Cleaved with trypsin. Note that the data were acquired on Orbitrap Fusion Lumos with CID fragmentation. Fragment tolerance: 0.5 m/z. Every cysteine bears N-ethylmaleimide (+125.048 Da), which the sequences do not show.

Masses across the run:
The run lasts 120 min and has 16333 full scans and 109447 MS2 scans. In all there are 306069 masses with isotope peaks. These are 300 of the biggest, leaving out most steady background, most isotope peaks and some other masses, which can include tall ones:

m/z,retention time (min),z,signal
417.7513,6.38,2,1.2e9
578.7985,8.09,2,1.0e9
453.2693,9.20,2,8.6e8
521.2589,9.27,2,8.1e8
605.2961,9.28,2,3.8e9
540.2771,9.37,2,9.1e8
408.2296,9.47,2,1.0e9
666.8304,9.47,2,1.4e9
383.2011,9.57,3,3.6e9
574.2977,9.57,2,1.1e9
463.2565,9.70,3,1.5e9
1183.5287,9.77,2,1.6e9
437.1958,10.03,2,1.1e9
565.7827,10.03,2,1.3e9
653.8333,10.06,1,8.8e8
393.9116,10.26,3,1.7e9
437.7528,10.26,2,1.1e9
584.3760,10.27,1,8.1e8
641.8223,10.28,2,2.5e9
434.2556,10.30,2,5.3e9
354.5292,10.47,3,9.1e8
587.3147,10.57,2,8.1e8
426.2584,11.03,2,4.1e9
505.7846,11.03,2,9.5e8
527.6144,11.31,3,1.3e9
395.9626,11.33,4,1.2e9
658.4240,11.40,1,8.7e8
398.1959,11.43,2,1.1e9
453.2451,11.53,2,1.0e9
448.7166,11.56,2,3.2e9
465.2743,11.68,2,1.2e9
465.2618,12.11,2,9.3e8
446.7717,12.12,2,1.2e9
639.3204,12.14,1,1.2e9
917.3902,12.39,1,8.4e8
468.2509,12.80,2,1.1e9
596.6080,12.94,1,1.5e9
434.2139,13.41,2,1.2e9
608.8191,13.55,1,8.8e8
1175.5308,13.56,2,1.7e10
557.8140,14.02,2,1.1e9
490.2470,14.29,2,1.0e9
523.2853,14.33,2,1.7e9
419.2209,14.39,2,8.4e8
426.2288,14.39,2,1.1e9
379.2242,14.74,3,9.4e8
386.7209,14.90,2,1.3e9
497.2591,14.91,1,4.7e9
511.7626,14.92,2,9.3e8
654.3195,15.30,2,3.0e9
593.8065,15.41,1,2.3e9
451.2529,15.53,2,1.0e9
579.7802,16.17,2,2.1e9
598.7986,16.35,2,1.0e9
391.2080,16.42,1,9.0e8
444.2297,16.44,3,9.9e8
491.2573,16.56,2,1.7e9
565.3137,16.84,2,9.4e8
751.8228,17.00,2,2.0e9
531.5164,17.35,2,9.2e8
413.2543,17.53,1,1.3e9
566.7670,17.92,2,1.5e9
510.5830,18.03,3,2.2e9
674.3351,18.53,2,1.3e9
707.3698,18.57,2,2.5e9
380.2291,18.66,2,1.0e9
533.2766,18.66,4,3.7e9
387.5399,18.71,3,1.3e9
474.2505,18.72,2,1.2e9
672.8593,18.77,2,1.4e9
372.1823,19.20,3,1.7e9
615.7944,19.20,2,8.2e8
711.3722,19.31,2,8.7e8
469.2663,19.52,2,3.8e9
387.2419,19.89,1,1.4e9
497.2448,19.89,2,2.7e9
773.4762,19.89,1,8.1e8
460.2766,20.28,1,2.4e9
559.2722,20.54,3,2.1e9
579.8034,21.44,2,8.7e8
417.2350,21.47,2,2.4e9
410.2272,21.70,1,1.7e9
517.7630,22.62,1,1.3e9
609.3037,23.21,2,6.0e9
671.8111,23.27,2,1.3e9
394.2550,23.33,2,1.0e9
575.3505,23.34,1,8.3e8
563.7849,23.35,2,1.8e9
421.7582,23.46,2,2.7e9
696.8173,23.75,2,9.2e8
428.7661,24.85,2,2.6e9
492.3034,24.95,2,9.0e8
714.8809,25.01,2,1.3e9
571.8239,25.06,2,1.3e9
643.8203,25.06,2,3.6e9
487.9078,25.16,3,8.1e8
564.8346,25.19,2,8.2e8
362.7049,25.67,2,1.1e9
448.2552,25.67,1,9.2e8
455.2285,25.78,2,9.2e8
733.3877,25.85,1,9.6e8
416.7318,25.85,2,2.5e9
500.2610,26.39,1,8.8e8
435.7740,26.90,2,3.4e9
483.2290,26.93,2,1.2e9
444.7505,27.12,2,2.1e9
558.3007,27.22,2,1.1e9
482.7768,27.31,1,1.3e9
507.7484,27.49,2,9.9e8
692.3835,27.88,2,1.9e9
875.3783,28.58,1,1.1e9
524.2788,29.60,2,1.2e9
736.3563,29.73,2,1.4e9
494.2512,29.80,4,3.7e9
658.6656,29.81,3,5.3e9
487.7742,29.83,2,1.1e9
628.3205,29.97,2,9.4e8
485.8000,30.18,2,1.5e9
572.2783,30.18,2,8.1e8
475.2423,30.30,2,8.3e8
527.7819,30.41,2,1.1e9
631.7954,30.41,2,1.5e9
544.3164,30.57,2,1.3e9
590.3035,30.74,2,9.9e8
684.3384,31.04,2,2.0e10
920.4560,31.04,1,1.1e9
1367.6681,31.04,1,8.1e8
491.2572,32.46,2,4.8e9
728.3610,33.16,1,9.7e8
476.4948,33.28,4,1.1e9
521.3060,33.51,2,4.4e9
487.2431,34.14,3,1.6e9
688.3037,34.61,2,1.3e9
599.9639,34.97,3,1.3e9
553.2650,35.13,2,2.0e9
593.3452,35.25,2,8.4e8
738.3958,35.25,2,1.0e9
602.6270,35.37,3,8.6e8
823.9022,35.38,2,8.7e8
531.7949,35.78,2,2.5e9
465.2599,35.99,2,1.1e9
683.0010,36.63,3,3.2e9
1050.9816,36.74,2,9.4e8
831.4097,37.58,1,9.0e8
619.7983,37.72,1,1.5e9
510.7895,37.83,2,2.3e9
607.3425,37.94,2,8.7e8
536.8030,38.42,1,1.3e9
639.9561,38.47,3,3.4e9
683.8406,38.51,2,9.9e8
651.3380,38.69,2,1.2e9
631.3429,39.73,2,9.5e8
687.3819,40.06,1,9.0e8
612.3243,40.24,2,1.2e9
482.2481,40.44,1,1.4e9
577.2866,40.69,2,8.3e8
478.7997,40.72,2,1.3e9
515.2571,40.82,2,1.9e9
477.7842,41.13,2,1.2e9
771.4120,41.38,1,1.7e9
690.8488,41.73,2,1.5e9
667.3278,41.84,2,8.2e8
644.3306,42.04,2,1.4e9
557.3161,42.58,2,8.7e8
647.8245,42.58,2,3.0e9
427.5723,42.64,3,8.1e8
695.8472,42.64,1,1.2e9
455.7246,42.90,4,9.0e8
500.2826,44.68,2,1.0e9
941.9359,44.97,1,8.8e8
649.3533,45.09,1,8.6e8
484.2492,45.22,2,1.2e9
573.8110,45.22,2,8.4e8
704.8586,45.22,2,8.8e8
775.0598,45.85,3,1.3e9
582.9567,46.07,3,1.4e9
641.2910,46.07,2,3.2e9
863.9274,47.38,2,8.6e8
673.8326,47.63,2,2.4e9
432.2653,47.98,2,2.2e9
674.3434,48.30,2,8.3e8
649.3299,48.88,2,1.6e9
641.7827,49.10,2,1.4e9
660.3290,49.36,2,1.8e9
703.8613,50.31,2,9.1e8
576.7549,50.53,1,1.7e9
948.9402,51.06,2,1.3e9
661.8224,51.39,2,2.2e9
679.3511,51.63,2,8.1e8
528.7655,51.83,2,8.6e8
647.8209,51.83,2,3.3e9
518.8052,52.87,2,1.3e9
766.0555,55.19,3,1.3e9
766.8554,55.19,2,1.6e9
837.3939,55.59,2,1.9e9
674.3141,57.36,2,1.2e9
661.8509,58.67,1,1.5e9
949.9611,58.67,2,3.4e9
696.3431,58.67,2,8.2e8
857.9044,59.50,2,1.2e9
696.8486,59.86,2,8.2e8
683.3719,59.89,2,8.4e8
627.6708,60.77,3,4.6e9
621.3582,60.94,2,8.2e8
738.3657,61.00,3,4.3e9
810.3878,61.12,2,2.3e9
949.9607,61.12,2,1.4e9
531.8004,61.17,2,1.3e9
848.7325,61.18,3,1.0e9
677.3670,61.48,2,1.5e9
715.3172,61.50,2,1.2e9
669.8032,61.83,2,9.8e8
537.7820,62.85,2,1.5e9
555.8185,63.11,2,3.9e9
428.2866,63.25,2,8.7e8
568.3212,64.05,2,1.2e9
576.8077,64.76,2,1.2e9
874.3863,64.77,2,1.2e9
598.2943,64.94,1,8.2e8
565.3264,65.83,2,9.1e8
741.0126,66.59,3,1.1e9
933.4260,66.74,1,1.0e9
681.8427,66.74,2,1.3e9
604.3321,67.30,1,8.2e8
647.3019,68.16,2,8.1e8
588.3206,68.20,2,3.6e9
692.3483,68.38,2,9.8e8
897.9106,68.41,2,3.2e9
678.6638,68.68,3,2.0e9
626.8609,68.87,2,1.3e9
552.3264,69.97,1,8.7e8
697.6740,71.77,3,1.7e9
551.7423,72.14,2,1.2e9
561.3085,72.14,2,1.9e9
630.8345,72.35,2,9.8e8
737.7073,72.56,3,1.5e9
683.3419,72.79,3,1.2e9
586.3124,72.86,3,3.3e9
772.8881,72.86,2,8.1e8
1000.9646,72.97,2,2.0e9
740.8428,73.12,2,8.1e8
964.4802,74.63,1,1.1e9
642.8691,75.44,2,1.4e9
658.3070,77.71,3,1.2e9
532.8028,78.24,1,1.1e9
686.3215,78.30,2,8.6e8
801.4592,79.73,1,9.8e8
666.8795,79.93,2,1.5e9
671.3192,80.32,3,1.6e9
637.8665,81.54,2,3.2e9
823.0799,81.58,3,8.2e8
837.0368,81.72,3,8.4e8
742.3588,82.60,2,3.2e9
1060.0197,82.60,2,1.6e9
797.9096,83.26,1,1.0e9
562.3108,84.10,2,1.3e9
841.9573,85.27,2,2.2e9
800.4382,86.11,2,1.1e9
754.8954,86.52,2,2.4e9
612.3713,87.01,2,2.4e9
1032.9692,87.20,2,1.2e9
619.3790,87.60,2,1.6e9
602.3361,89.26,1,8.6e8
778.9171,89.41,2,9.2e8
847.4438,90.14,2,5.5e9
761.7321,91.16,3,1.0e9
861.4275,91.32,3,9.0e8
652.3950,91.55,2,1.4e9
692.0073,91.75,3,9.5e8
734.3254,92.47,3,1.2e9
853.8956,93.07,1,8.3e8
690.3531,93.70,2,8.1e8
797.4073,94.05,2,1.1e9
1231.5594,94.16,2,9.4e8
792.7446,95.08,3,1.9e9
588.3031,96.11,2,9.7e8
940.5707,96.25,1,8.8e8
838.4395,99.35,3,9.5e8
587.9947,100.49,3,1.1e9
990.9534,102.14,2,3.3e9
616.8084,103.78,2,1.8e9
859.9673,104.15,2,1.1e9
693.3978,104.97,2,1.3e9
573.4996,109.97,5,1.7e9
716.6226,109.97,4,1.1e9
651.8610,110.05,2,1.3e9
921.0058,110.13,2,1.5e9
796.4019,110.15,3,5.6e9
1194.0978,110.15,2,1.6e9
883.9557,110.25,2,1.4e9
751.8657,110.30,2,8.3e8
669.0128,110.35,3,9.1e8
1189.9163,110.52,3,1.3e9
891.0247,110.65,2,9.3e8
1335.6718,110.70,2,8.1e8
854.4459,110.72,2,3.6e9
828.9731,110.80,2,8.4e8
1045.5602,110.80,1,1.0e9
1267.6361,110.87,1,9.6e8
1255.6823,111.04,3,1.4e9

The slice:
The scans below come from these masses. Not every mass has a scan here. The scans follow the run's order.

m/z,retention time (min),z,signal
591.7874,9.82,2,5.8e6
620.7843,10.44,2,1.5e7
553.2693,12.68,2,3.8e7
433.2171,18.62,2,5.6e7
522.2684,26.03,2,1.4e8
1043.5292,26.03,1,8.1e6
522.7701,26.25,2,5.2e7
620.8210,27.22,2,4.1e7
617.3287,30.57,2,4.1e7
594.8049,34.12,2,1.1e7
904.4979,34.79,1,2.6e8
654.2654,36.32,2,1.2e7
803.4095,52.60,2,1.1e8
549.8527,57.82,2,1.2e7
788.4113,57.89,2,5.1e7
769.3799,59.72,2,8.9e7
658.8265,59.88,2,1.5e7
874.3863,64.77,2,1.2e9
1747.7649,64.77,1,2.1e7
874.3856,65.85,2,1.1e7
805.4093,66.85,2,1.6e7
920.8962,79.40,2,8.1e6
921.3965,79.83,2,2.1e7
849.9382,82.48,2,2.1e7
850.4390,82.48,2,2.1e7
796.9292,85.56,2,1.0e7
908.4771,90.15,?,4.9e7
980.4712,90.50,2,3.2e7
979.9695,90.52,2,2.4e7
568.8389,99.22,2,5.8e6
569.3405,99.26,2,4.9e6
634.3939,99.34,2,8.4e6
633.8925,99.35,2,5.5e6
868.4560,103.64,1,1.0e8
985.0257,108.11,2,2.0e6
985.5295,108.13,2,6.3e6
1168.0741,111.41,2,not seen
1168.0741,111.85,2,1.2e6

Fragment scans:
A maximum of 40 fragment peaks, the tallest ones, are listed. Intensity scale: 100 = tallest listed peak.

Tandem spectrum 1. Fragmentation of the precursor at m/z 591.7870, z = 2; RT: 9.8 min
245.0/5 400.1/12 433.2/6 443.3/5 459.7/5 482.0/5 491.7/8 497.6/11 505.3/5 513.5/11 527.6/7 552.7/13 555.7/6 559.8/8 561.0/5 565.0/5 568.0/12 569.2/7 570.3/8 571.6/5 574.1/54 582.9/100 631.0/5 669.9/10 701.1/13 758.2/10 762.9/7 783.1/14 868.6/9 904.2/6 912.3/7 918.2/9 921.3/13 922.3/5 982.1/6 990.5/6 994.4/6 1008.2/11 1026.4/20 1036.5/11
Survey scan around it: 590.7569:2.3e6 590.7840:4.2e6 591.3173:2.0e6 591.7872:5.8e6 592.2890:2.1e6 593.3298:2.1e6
Peptide: RNEIGMGYSR
Conf.: 0.99
Peak assignments:
245.0	y2-17
400.1	b3
482.0	y4
570.3	b5
582.9	precursor-18(2+)
669.9	y6
701.1	b6
758.2	b7
783.1	y7
904.2	b8-17
912.3	y8
921.3	b8
922.3	b8 isotope
990.5	b9-18
1008.2	b9
1026.4	y9

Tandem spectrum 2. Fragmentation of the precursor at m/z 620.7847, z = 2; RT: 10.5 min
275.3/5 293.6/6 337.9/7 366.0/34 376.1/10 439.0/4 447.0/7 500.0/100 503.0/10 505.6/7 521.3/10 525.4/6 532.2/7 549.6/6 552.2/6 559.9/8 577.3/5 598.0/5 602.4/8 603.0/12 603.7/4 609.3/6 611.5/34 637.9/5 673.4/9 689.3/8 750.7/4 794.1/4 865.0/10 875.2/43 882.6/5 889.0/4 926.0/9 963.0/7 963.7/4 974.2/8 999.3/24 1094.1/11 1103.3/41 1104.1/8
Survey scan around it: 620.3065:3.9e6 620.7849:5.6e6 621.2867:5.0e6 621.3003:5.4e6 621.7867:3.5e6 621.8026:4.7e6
Peptide: CHSTVPDTQK
Conf.: 0.90
Peak assignments:
337.9	a2
366.0	b2
376.1	y3
611.5	precursor-18(2+)
865.0	b7
875.2	y8
1094.1	b9

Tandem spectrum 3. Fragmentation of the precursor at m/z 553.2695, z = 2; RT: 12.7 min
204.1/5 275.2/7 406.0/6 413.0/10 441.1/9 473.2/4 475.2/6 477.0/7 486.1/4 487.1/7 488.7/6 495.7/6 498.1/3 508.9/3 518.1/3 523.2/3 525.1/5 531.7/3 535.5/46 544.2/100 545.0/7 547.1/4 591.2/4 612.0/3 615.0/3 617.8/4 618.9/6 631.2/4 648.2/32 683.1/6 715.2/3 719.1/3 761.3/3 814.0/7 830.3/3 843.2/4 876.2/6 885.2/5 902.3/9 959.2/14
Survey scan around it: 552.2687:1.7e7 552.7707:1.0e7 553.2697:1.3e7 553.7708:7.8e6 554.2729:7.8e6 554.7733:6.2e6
Peptide: QTDLGNAMAGK
Conf.: 0.99
Peak assignments:
204.1	y2
275.2	y3
406.0	y4
441.1	b4-17
477.0	y5
498.1	b5-17
544.2	precursor-18(2+)
591.2	y6
631.2	y7-17
648.2	y7
683.1	b7-17
761.3	y8
885.2	b9-17
902.3	b9
959.2	b10

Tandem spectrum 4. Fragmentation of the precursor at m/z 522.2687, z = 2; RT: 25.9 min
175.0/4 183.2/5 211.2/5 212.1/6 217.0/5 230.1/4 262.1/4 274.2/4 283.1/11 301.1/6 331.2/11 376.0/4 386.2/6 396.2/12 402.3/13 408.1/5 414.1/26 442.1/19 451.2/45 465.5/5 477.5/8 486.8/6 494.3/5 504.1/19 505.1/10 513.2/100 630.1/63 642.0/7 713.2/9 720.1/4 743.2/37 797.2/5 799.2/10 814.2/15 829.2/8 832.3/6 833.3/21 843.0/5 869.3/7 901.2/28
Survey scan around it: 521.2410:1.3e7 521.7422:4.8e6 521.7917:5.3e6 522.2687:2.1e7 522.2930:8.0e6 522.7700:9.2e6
Peptide: AASALCAGVR
Conf.: 0.99
Peak assignments:
175.0	y1
212.1	b3-18
230.1	b3
274.2	y2
283.1	b4-18
301.1	b4
331.2	y3
386.2	a5
396.2	b5-18
402.3	y4
414.1	b5
442.1	y8-18(2+)
451.2	y8(2+)
486.8	y9(2+)
513.2	precursor-18(2+)
630.1	y5
642.0	b6
713.2	b7
743.2	y6
797.2	y7-17
814.2	y7
869.3	b9
901.2	y8

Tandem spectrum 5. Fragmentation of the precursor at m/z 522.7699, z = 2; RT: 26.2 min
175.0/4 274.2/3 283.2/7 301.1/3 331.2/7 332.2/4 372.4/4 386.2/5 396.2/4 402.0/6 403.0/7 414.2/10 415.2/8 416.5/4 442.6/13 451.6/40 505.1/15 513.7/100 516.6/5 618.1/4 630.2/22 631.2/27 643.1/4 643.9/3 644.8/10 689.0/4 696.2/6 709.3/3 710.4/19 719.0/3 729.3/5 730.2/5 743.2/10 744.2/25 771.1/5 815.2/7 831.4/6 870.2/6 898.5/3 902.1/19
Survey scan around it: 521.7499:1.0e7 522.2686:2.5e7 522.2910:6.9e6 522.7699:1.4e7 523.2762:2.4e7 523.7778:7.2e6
Peptide: AASALCAGVR as its M+1 isotope
Conf.: 0.99
Peak assignments:
175.0	y1
274.2	y2
283.2	b4-18
301.1	b4
331.2	y3
386.2	a5
396.2	b5-18
402.0	y4
414.2	b5
451.6	y8(2+)
630.2	y5
743.2	y6

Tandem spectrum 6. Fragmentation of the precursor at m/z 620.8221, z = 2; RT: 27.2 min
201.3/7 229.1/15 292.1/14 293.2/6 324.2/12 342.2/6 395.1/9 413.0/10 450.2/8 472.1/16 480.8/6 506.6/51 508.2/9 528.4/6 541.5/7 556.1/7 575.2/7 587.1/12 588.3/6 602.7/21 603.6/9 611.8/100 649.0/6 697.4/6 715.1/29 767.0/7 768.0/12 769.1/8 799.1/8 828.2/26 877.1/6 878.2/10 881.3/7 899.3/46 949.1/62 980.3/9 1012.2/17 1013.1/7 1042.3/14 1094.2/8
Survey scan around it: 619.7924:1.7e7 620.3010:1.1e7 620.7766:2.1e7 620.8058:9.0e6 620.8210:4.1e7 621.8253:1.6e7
Peptide: EVIALQDMGHK
Conf.: 0.99
Peak assignments:
229.1	b2
324.2	b3-18
342.2	b3
395.1	b4-18
413.0	b4
450.2	y8(2+)
472.1	y4
506.6	y9(2+)
508.2	b5-18
556.1	y10(2+)
587.1	y5
611.8	precursor-18(2+)
715.1	y6
828.2	y7
881.3	y8-18
899.3	y8
1012.2	y9
1013.1	y9 isotope
1094.2	b10

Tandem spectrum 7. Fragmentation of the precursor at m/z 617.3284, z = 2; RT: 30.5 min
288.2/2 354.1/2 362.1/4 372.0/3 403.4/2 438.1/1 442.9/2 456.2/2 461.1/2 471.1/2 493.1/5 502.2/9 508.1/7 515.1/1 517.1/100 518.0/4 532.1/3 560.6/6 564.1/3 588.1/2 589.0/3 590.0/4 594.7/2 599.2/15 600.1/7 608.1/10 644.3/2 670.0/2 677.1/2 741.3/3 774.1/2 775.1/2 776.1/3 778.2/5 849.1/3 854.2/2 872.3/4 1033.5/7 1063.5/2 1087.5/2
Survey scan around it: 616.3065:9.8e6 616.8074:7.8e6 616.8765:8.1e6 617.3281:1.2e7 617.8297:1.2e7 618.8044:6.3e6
Peptide: LSPSATLAMSQK
Conf.: 0.99
Peak assignments:
362.1	y3
438.1	b5-18
493.1	y4
508.1	y10-18(2+)
517.1	y10(2+)
560.6	y11(2+)
564.1	y5
608.1	precursor-18(2+)
741.3	b8
778.2	y7
872.3	b9
1033.5	y10
1087.5	b11

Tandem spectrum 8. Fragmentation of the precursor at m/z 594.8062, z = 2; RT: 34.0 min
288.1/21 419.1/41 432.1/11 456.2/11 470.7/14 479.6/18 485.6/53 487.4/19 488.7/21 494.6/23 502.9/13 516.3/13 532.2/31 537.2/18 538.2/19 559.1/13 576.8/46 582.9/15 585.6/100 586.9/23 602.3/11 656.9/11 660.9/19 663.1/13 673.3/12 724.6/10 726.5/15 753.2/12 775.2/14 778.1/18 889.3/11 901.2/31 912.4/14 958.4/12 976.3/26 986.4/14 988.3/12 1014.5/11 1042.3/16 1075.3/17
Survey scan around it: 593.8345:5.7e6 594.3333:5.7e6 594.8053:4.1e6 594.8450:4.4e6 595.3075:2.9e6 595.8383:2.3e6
Peptide: IGENNEIMLR
Conf.: 0.98
Peak assignments:
288.1	y2
419.1	y3
532.2	y4
538.2	y9(2+)
585.6	precursor-18(2+)
753.2	b7-17
775.2	y6
889.3	y7
901.2	b8
986.4	a9
1075.3	y9

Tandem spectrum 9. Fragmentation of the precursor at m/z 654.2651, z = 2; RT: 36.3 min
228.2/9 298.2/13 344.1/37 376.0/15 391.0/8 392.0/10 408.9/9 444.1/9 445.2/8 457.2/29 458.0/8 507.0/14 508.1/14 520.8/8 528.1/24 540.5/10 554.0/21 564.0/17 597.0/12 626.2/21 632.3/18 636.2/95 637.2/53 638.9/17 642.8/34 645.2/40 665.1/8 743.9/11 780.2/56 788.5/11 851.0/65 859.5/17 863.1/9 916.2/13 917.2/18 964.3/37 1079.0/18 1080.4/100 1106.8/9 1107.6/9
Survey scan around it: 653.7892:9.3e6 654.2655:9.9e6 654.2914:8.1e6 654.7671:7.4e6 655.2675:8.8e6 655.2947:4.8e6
Peptide: DCLADTGMDNK
Conf.: 0.99
Peak assignments:
344.1	b2
376.0	y3
391.0	y7(2+)
457.2	b3
458.0	b3 isotope
507.0	y4
528.1	b4
564.0	y5
645.2	precursor-18(2+)
665.1	y6
743.9	b6
780.2	y7
851.0	y8
964.3	y9

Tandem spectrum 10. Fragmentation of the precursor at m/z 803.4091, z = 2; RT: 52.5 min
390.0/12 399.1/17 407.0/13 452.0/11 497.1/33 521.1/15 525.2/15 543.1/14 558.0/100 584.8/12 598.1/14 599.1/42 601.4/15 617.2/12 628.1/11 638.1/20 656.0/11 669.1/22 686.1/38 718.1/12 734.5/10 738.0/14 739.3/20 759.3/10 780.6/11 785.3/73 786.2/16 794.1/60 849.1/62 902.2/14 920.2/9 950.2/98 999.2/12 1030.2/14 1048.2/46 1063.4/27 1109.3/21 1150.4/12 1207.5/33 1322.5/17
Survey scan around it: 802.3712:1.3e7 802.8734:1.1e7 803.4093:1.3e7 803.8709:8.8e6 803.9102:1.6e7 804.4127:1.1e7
Peptide: IGIDGSLTYQPAGGEK
Conf.: 0.99
Peak assignments:
390.0	y4
399.1	b4
525.2	b6-18
543.1	b6
558.0	y6
628.1	a7
638.1	b7-18
656.0	b7
669.1	y7-17
686.1	y7
718.1	y14(2+)
739.3	b8-18
794.1	precursor-18(2+)
849.1	y8
902.2	b9-18
920.2	b9
950.2	y9
1030.2	b10-18
1048.2	b10
1063.4	y10
1150.4	y11
1207.5	y12
1322.5	y13

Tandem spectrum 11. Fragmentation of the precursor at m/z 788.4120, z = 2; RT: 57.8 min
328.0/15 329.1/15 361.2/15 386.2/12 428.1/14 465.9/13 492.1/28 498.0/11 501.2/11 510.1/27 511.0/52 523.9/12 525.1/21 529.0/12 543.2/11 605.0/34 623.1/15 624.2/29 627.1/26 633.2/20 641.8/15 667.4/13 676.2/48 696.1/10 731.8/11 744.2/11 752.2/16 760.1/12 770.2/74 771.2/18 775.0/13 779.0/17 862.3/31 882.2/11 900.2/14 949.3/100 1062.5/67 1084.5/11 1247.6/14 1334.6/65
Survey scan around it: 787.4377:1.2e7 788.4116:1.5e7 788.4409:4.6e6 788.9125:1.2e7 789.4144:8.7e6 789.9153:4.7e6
Peptide: LQSGQISSVALMDAR
Conf.: 0.99
Peak assignments:
329.1	b3
361.2	y3
386.2	b4
492.1	y4
605.0	y5
624.2	y12(2+)
627.1	b6
676.2	y6
731.8	y14(2+)
862.3	y8
900.2	b9
949.3	y9
1062.5	y10
1084.5	b11
1247.6	y12
1334.6	y13

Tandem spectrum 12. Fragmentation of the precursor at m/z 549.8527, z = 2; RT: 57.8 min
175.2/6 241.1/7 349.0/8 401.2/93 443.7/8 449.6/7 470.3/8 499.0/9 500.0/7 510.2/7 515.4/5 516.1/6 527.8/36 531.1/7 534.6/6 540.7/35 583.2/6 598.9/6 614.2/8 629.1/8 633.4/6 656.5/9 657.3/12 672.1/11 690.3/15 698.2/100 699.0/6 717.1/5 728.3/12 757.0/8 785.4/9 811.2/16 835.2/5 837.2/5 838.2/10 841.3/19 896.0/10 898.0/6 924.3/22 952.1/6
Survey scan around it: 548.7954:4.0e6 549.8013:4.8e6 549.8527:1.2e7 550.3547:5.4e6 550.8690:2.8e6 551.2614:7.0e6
Peptide: TRLVIDLIR
Conf.: 0.99
Peak assignments:
241.1	b2-17
401.2	y3
470.3	b4
499.0	y4-17 or y8(2+)
516.1	y4
540.7	precursor-18(2+)
583.2	b5
629.1	y5
698.2	b6
699.0	b6 isotope
728.3	y6
811.2	b7
841.3	y7
924.3	b8

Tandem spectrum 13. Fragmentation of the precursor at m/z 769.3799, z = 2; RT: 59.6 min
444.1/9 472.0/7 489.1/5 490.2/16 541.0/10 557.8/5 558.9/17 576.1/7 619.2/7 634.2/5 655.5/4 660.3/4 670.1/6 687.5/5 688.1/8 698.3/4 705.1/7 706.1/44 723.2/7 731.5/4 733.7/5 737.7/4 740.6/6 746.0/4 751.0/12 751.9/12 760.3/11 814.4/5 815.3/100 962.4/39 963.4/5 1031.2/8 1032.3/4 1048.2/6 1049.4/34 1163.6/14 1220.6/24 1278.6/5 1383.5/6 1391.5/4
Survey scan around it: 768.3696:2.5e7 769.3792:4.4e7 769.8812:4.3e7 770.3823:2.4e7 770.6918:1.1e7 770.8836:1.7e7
Peptide: GPYGNSFPVETELK
Conf.: 0.99
Peak assignments:
472.0	b5-17
489.1	b5
490.2	y4
576.1	b6
619.2	y5
705.1	b7-18
706.1	b7-17
723.2	b7
760.3	precursor-18(2+)
815.3	y7
962.4	y8
963.4	y8 isotope
1048.2	b10
1049.4	y9
1163.6	y10
1220.6	y11
1383.5	y12
1391.5	b13

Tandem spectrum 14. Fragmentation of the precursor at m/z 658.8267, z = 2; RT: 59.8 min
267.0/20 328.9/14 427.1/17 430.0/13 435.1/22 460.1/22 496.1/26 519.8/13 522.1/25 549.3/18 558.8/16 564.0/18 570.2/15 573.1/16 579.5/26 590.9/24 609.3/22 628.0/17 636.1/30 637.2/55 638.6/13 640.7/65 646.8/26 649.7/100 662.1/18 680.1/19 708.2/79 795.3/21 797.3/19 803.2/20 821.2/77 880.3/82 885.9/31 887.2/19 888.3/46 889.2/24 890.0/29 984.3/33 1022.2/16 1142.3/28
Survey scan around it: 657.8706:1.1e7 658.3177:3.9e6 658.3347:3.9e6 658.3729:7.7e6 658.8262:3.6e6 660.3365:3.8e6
Peptide: GTSSYLADSFIR
Conf.: 0.99
Peak assignments:
435.1	y3
496.1	b5
522.1	y4
609.3	b6
637.2	y5
649.7	precursor-18(2+)
662.1	b7-18
680.1	b7
708.2	y6
795.3	b8
803.2	y7-18
821.2	y7
984.3	y8
1142.3	b11

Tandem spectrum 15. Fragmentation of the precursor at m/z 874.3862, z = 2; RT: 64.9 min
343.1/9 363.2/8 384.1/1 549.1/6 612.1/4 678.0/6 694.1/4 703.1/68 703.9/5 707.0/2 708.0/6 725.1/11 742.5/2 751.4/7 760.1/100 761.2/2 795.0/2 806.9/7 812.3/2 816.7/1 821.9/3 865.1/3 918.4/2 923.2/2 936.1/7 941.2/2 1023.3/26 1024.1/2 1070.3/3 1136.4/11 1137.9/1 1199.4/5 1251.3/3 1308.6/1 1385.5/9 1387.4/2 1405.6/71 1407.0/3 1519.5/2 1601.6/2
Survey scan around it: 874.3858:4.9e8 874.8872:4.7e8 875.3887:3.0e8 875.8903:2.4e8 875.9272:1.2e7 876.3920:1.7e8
Peptide: DINPGDLSEEEWSEK
Conf.: 0.99
Peak assignments:
343.1	b3
363.2	y3
549.1	y4
612.1	b6
678.0	y5
703.1	y12(2+)
708.0	b7-17
725.1	b7
751.4	y13-18(2+)
760.1	y13(2+)
812.3	b8
918.4	y7-18
923.2	b9-18
936.1	y7
941.2	b9
1023.3	y8
1070.3	b10
1136.4	y9
1199.4	b11
1251.3	y10
1385.5	b12
1387.4	y12-18
1405.6	y12
1601.6	b14

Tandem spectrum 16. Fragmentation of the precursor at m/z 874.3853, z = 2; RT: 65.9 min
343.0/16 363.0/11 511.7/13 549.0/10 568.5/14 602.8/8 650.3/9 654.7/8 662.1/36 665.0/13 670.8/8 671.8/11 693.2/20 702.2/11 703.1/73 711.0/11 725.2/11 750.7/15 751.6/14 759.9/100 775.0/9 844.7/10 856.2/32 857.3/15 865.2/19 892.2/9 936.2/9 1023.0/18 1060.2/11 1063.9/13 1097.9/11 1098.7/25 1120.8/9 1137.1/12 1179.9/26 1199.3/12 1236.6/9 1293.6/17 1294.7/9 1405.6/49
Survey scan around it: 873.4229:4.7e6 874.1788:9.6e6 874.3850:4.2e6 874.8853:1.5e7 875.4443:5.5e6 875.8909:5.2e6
The same precursor as scan 15. The peaks in common include scan 15's b7, b11, y3, y4, y7, y12, y12(2+) and y13(2+).
Peptide: DINPGDLSEEEWSEK
Conf.: 0.99
Peak assignments:
343.0	b3
363.0	y3
549.0	y4
654.7	y11(2+)
703.1	y12(2+)
725.2	b7
759.9	y13(2+)
865.2	precursor-18(2+)
936.2	y7
1199.3	b11
1405.6	y12

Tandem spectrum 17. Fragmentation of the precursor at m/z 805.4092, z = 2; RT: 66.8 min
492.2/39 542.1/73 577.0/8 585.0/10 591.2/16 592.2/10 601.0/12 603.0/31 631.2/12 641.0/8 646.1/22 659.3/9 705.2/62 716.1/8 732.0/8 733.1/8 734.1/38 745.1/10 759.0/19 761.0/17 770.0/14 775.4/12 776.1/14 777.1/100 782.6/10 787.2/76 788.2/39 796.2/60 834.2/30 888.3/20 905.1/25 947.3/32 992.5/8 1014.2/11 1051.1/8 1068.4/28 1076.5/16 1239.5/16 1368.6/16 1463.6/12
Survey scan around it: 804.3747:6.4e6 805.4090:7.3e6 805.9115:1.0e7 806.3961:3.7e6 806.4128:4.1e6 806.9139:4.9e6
Peptide: QIEYELEYPGQIK
Conf.: 0.99
Peak assignments:
542.1	y5
646.1	b5-17
705.2	y6
759.0	b6-17
776.1	b6
796.2	precursor-18(2+)
834.2	y7
888.3	b7-17
905.1	b7
947.3	y8
1051.1	b8-17
1068.4	b8
1076.5	y9
1239.5	y10
1368.6	y11
1463.6	b12 or y12-18

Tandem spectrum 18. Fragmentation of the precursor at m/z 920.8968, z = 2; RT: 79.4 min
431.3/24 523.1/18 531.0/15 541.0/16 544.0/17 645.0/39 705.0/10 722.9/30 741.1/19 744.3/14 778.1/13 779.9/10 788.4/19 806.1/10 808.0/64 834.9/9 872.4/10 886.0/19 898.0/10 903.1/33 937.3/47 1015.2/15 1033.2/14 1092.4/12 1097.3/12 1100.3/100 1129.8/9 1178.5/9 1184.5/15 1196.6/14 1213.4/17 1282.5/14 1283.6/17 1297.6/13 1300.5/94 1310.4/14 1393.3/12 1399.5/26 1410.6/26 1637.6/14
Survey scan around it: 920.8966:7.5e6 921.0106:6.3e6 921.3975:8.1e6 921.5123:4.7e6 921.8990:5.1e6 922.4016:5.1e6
Peptide: YTFESLYEYNQCR
Conf.: 0.99
Peak assignments:
523.1	b4-18
531.0	y3
541.0	b4
645.0	y4
741.1	b6
779.9	y11-18(2+)
808.0	y5
937.3	y6
1015.2	b8-18
1033.2	b8
1100.3	y7
1178.5	b9-18
1213.4	y8
1300.5	y9
1310.4	b10

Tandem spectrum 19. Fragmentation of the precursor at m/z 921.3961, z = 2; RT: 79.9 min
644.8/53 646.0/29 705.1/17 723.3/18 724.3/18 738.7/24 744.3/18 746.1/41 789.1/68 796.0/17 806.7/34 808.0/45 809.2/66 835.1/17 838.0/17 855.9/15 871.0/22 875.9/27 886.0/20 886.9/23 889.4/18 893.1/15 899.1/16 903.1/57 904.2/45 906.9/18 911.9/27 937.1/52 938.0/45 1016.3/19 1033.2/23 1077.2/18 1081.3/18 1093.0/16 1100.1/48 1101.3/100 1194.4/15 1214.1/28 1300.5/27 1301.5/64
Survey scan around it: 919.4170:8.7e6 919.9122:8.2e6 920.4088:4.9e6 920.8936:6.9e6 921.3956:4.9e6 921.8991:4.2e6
Peptide: YTFESLYEYNQCR as its M+1 isotope
Conf.: 0.75
Runners-up: YTFESLYEYN[+0.9840]QCR [0.05]
Peak assignments for the first candidate:
789.1	y11(2+)
808.0	y5
911.9	precursor-18(2+)
937.1	y6
1033.2	b8
1100.1	y7
1300.5	y9

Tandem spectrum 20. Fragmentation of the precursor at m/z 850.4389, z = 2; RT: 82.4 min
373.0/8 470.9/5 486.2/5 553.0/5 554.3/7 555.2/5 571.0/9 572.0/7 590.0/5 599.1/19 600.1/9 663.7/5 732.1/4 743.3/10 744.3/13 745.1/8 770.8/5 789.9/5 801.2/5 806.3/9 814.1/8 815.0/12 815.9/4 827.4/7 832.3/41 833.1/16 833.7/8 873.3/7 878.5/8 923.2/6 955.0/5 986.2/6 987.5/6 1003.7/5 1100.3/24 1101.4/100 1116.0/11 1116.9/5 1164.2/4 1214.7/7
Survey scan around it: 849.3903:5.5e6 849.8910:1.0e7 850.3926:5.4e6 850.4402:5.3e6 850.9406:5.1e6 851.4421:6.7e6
Peptide: WGELLPSDQVNALEK as its M+1 isotope
Conf.: 0.60
Peak assignments:
373.0	b3
486.2	b4
571.0	a5
599.1	b5
600.1	b5 isotope
663.7	y12(2+)
801.2	y7
986.2	y9-17
1100.3	y10

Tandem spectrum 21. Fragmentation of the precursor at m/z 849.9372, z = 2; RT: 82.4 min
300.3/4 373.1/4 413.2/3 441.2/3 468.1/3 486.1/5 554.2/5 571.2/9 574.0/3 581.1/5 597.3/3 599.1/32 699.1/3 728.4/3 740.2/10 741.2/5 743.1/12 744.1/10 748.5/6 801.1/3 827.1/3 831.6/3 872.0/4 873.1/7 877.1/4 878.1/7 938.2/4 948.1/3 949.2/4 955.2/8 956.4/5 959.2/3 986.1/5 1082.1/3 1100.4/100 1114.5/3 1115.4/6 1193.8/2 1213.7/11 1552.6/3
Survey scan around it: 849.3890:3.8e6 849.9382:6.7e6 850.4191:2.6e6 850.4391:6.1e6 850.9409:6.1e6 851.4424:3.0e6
Peptide: WGELLPSDQVNALEK
Conf.: 0.95
Peak assignments:
373.1	b3
468.1	b4-18
486.1	b4
571.2	a5
581.1	b5-18
599.1	b5
728.4	y13(2+)
1100.4	y10
1213.7	y11
1552.6	b14

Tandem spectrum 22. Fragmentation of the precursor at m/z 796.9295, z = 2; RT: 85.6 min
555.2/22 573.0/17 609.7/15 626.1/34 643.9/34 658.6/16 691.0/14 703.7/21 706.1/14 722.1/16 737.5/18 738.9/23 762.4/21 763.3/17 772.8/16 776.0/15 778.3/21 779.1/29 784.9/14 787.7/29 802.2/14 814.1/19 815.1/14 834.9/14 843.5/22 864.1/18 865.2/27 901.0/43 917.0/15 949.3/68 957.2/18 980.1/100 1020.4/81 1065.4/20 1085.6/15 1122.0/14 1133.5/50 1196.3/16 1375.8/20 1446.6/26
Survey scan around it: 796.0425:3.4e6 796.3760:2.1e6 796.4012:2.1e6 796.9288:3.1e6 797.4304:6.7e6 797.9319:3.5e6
Peptide: TSSAILAFQEDIVAK
Conf.: 0.90
Peak assignments:
555.2	b6-18
626.1	b7-18
787.7	precursor-18(2+)
802.2	y7
949.3	y8
1020.4	y9
1133.5	y10
1446.6	b14

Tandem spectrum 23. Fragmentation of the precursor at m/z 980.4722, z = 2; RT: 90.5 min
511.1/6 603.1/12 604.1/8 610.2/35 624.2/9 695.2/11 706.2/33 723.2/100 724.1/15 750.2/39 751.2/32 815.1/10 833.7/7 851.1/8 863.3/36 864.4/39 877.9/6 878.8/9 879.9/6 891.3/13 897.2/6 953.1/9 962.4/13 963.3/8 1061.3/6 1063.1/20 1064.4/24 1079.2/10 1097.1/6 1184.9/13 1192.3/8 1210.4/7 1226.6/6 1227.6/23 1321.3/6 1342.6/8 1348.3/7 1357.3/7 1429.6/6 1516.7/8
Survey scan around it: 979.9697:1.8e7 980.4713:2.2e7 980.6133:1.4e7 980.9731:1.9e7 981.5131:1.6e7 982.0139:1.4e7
Peptide: EEANSSDYSIIFN[+0.9840]TLQK
Conf.: 0.50
Runners-up: EEANSSDYSIIFNTLQK as its M+1 isotope [0.20]; EEANSSDYSIIFNTLQ[+0.9840]K [0.10]
Peak assignments for the first candidate:
864.4	y7
1064.4	y9
1192.3	b11-17
1227.6	y10
1342.6	y11
1429.6	y12
1516.7	y13

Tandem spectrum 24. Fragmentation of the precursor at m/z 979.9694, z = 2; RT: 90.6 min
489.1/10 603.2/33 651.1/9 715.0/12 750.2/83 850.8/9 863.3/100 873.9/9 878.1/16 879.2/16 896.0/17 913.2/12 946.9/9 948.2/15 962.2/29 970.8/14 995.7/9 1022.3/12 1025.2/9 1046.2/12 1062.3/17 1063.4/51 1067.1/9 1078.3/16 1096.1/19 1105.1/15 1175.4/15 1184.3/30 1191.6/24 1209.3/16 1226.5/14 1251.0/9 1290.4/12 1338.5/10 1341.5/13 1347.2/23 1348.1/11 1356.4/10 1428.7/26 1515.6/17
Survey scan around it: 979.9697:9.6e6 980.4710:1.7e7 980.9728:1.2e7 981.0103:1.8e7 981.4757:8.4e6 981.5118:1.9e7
Peptide: EEANSSDYSIIFNTLQK
Conf.: 0.99
Peak assignments:
489.1	y4
603.2	y5
715.0	b7-18 or y12(2+)
750.2	y6
850.8	y15(2+)
863.3	y7
878.1	b8-18
896.0	b8
970.8	precursor-18(2+)
1063.4	y9
1078.3	b10-18
1209.3	b11
1226.5	y10
1341.5	y11
1356.4	b12
1515.6	y13

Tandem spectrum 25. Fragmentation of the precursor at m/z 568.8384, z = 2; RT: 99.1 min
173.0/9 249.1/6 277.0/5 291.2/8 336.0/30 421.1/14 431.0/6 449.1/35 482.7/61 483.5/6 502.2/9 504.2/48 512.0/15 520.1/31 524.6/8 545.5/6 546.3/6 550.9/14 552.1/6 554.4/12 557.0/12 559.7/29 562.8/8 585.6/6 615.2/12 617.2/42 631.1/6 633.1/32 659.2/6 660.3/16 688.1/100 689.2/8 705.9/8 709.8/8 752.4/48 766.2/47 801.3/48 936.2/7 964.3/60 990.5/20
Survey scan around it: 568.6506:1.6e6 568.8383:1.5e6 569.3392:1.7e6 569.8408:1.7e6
Peptide: TAYIALPFIK
Conf.: 0.99
Peak assignments:
173.0	b2
336.0	b3
421.1	a4
431.0	b4-18
449.1	b4
482.7	y8(2+)
502.2	b5-18
504.2	y4
520.1	b5
559.7	precursor-18(2+)
615.2	b6-18
617.2	y5
633.1	b6
688.1	y6
689.2	y6 isotope
801.3	y7
964.3	y8
990.5	b9

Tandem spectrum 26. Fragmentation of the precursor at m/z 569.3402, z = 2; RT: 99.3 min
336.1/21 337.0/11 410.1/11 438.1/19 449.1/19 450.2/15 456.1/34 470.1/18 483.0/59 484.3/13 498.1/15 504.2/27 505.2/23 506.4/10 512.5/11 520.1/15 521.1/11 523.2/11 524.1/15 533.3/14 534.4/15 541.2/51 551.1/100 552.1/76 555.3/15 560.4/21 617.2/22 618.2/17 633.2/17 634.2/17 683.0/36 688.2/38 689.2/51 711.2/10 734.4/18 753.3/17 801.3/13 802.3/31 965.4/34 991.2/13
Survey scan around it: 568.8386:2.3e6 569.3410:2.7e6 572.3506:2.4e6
Peptide: TAYIALPFIK as its M+1 isotope
Conf.: 0.99
Peak assignments:
449.1	b4
483.0	y8(2+)
504.2	y4
520.1	b5
617.2	y5
633.2	b6
688.2	y6
801.3	y7

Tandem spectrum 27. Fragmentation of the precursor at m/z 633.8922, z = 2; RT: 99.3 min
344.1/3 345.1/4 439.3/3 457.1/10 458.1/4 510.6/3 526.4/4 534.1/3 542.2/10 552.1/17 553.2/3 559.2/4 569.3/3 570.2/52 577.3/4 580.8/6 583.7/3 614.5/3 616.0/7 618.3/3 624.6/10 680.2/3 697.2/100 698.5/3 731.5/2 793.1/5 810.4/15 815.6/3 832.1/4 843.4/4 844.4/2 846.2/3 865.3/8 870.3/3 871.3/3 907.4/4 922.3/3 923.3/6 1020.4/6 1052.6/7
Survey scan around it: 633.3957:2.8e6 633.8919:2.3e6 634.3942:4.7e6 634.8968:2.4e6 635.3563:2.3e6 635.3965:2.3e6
Peptide: LTELLPAALGIR
Conf.: 0.99
Peak assignments:
344.1	b3
345.1	y3
457.1	b4
542.2	a5
552.1	b5-18
553.2	b5-18 isotope
570.2	b5
577.3	y11(2+)
624.6	precursor-18(2+)
697.2	y7
810.4	y8
922.3	b9
923.3	y9
1052.6	y10

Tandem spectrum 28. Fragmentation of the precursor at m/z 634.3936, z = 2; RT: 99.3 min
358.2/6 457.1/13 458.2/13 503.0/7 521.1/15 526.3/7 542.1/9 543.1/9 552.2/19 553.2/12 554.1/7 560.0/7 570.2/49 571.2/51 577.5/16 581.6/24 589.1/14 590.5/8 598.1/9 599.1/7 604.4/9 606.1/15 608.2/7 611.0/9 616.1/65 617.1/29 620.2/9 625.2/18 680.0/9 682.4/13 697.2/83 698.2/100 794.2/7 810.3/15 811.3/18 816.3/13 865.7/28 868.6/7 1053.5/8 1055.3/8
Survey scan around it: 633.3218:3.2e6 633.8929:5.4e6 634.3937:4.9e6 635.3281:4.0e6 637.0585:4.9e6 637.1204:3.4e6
Peptide: LTELLPAALGIR as its M+1 isotope
Conf.: 0.65
Peak assignments:
457.1	b4
542.1	a5
552.2	b5-18
570.2	b5
697.2	y7
810.3	y8

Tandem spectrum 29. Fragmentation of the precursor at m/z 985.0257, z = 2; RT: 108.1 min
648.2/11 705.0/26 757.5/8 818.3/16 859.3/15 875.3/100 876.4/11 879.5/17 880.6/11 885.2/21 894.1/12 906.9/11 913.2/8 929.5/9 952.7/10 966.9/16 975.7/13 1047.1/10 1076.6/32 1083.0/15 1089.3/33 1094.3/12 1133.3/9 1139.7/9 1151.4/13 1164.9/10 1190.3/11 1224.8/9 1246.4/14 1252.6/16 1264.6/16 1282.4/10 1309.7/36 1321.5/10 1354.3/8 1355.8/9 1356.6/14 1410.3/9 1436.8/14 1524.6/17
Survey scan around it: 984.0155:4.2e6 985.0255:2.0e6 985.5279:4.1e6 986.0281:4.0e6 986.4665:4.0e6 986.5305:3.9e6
Peptide: VVFVSQGYTIGLGEQLMK
Conf.: 0.90
Peak assignments:
648.2	y5
705.0	y6
818.3	y7
875.3	y8
876.4	y8 isotope
1076.6	b10-18
1089.3	y10
1094.3	b10
1151.4	b11
1252.6	y11
1264.6	b12
1309.7	y12
1321.5	b13
1524.6	y14

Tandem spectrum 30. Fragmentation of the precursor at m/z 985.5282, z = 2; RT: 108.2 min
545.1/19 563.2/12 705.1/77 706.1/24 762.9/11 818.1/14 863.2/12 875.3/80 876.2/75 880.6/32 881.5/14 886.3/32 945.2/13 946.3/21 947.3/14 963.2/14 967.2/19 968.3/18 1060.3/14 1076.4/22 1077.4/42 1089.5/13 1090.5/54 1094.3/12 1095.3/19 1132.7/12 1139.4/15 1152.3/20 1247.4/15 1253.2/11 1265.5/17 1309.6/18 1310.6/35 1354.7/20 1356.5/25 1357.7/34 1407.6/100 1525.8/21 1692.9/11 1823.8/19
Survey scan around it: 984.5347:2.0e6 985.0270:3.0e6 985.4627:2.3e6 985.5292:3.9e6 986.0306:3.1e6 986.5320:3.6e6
Peptide: VVFVSQGYTIGLGEQLMK as its M+1 isotope
Conf.: 0.85
Peak assignments:
545.1	y10(2+)
705.1	y6
706.1	y6 isotope
762.9	y14(2+)
818.1	y7
863.2	b8-17
875.3	y8
880.6	b8
881.5	b8 isotope
886.3	y16(2+)
963.2	b9-18
1076.4	b10-18
1077.4	b10-17
1089.5	y10
1094.3	b10
1309.6	y12

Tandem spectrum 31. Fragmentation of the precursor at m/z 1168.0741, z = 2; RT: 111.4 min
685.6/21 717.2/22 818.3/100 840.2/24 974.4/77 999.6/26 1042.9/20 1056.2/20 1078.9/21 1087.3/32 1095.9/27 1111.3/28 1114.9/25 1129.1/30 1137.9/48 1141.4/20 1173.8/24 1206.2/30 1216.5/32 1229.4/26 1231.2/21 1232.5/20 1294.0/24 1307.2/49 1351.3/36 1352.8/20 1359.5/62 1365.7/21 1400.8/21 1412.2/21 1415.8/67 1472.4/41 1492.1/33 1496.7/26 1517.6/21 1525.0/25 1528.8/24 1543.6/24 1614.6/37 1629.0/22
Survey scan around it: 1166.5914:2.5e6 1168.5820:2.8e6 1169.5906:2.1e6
Peptide: SLSAYAQACVELGVTLENWR
Conf.: 0.90
Peak assignments:
717.2	y5
818.3	y6
974.4	y8
1087.3	y9
1216.5	y10
1517.6	b14
1543.6	y12
1614.6	y13

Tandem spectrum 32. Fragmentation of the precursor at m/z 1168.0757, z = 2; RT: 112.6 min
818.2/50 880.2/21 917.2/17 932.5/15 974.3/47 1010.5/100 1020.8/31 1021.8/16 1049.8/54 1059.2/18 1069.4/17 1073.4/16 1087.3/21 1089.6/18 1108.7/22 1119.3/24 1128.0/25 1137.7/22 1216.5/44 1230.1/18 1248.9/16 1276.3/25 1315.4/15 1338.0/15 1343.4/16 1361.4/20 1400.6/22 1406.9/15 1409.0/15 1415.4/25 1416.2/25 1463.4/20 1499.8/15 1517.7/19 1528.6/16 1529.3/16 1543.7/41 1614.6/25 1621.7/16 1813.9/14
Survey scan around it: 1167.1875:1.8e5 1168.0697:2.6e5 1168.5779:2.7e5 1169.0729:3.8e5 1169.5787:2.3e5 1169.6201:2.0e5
The same precursor as scan 31. Recurring here: that scan's b14, y6, y8, y9, y10, y12 and y13.
Peptide: SLSAYAQACVELGVTLENWR
Conf.: 0.90
Peak assignments:
818.2	y6
917.2	y7
974.3	y8
1069.4	y9-18
1087.3	y9
1119.3	b10
1216.5	y10
1315.4	y11
1343.4	b12-18
1361.4	b12
1400.6	b13-18
1517.7	b14
1543.7	y12
1614.6	y13
1813.9	y15

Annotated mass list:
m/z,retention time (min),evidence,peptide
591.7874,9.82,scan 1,RNEIGMGYSR
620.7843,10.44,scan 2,CHSTVPDTQK
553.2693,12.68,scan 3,QTDLGNAMAGK
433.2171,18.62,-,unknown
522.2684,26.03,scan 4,AASALCAGVR
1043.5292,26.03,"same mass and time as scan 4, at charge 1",AASALCAGVR
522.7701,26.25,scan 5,AASALCAGVR as its M+1 isotope
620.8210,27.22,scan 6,EVIALQDMGHK
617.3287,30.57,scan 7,LSPSATLAMSQK
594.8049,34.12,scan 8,IGENNEIMLR
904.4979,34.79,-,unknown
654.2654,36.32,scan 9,DCLADTGMDNK
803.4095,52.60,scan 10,IGIDGSLTYQPAGGEK
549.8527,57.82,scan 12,TRLVIDLIR
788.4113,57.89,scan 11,LQSGQISSVALMDAR
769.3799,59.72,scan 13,GPYGNSFPVETELK
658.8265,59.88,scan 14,GTSSYLADSFIR
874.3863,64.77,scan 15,DINPGDLSEEEWSEK
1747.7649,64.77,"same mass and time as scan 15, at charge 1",DINPGDLSEEEWSEK
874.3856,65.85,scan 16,DINPGDLSEEEWSEK
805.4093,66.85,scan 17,QIEYELEYPGQIK
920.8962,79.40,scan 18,YTFESLYEYNQCR
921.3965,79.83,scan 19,YTFESLYEYNQCR as its M+1 isotope (uncertain)
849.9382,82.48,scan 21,WGELLPSDQVNALEK
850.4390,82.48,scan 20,WGELLPSDQVNALEK as its M+1 isotope (uncertain)
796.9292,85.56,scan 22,TSSAILAFQEDIVAK
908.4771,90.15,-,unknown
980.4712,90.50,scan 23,EEANSSDYSIIFN[+0.9840]TLQK (only a guess)
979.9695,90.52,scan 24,EEANSSDYSIIFNTLQK
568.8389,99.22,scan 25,TAYIALPFIK
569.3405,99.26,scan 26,TAYIALPFIK as its M+1 isotope
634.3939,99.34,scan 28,LTELLPAALGIR as its M+1 isotope (uncertain)
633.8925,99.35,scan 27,LTELLPAALGIR
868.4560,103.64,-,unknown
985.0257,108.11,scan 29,VVFVSQGYTIGLGEQLMK
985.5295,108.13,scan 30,VVFVSQGYTIGLGEQLMK as its M+1 isotope
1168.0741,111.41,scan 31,SLSAYAQACVELGVTLENWR
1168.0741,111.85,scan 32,SLSAYAQACVELGVTLENWR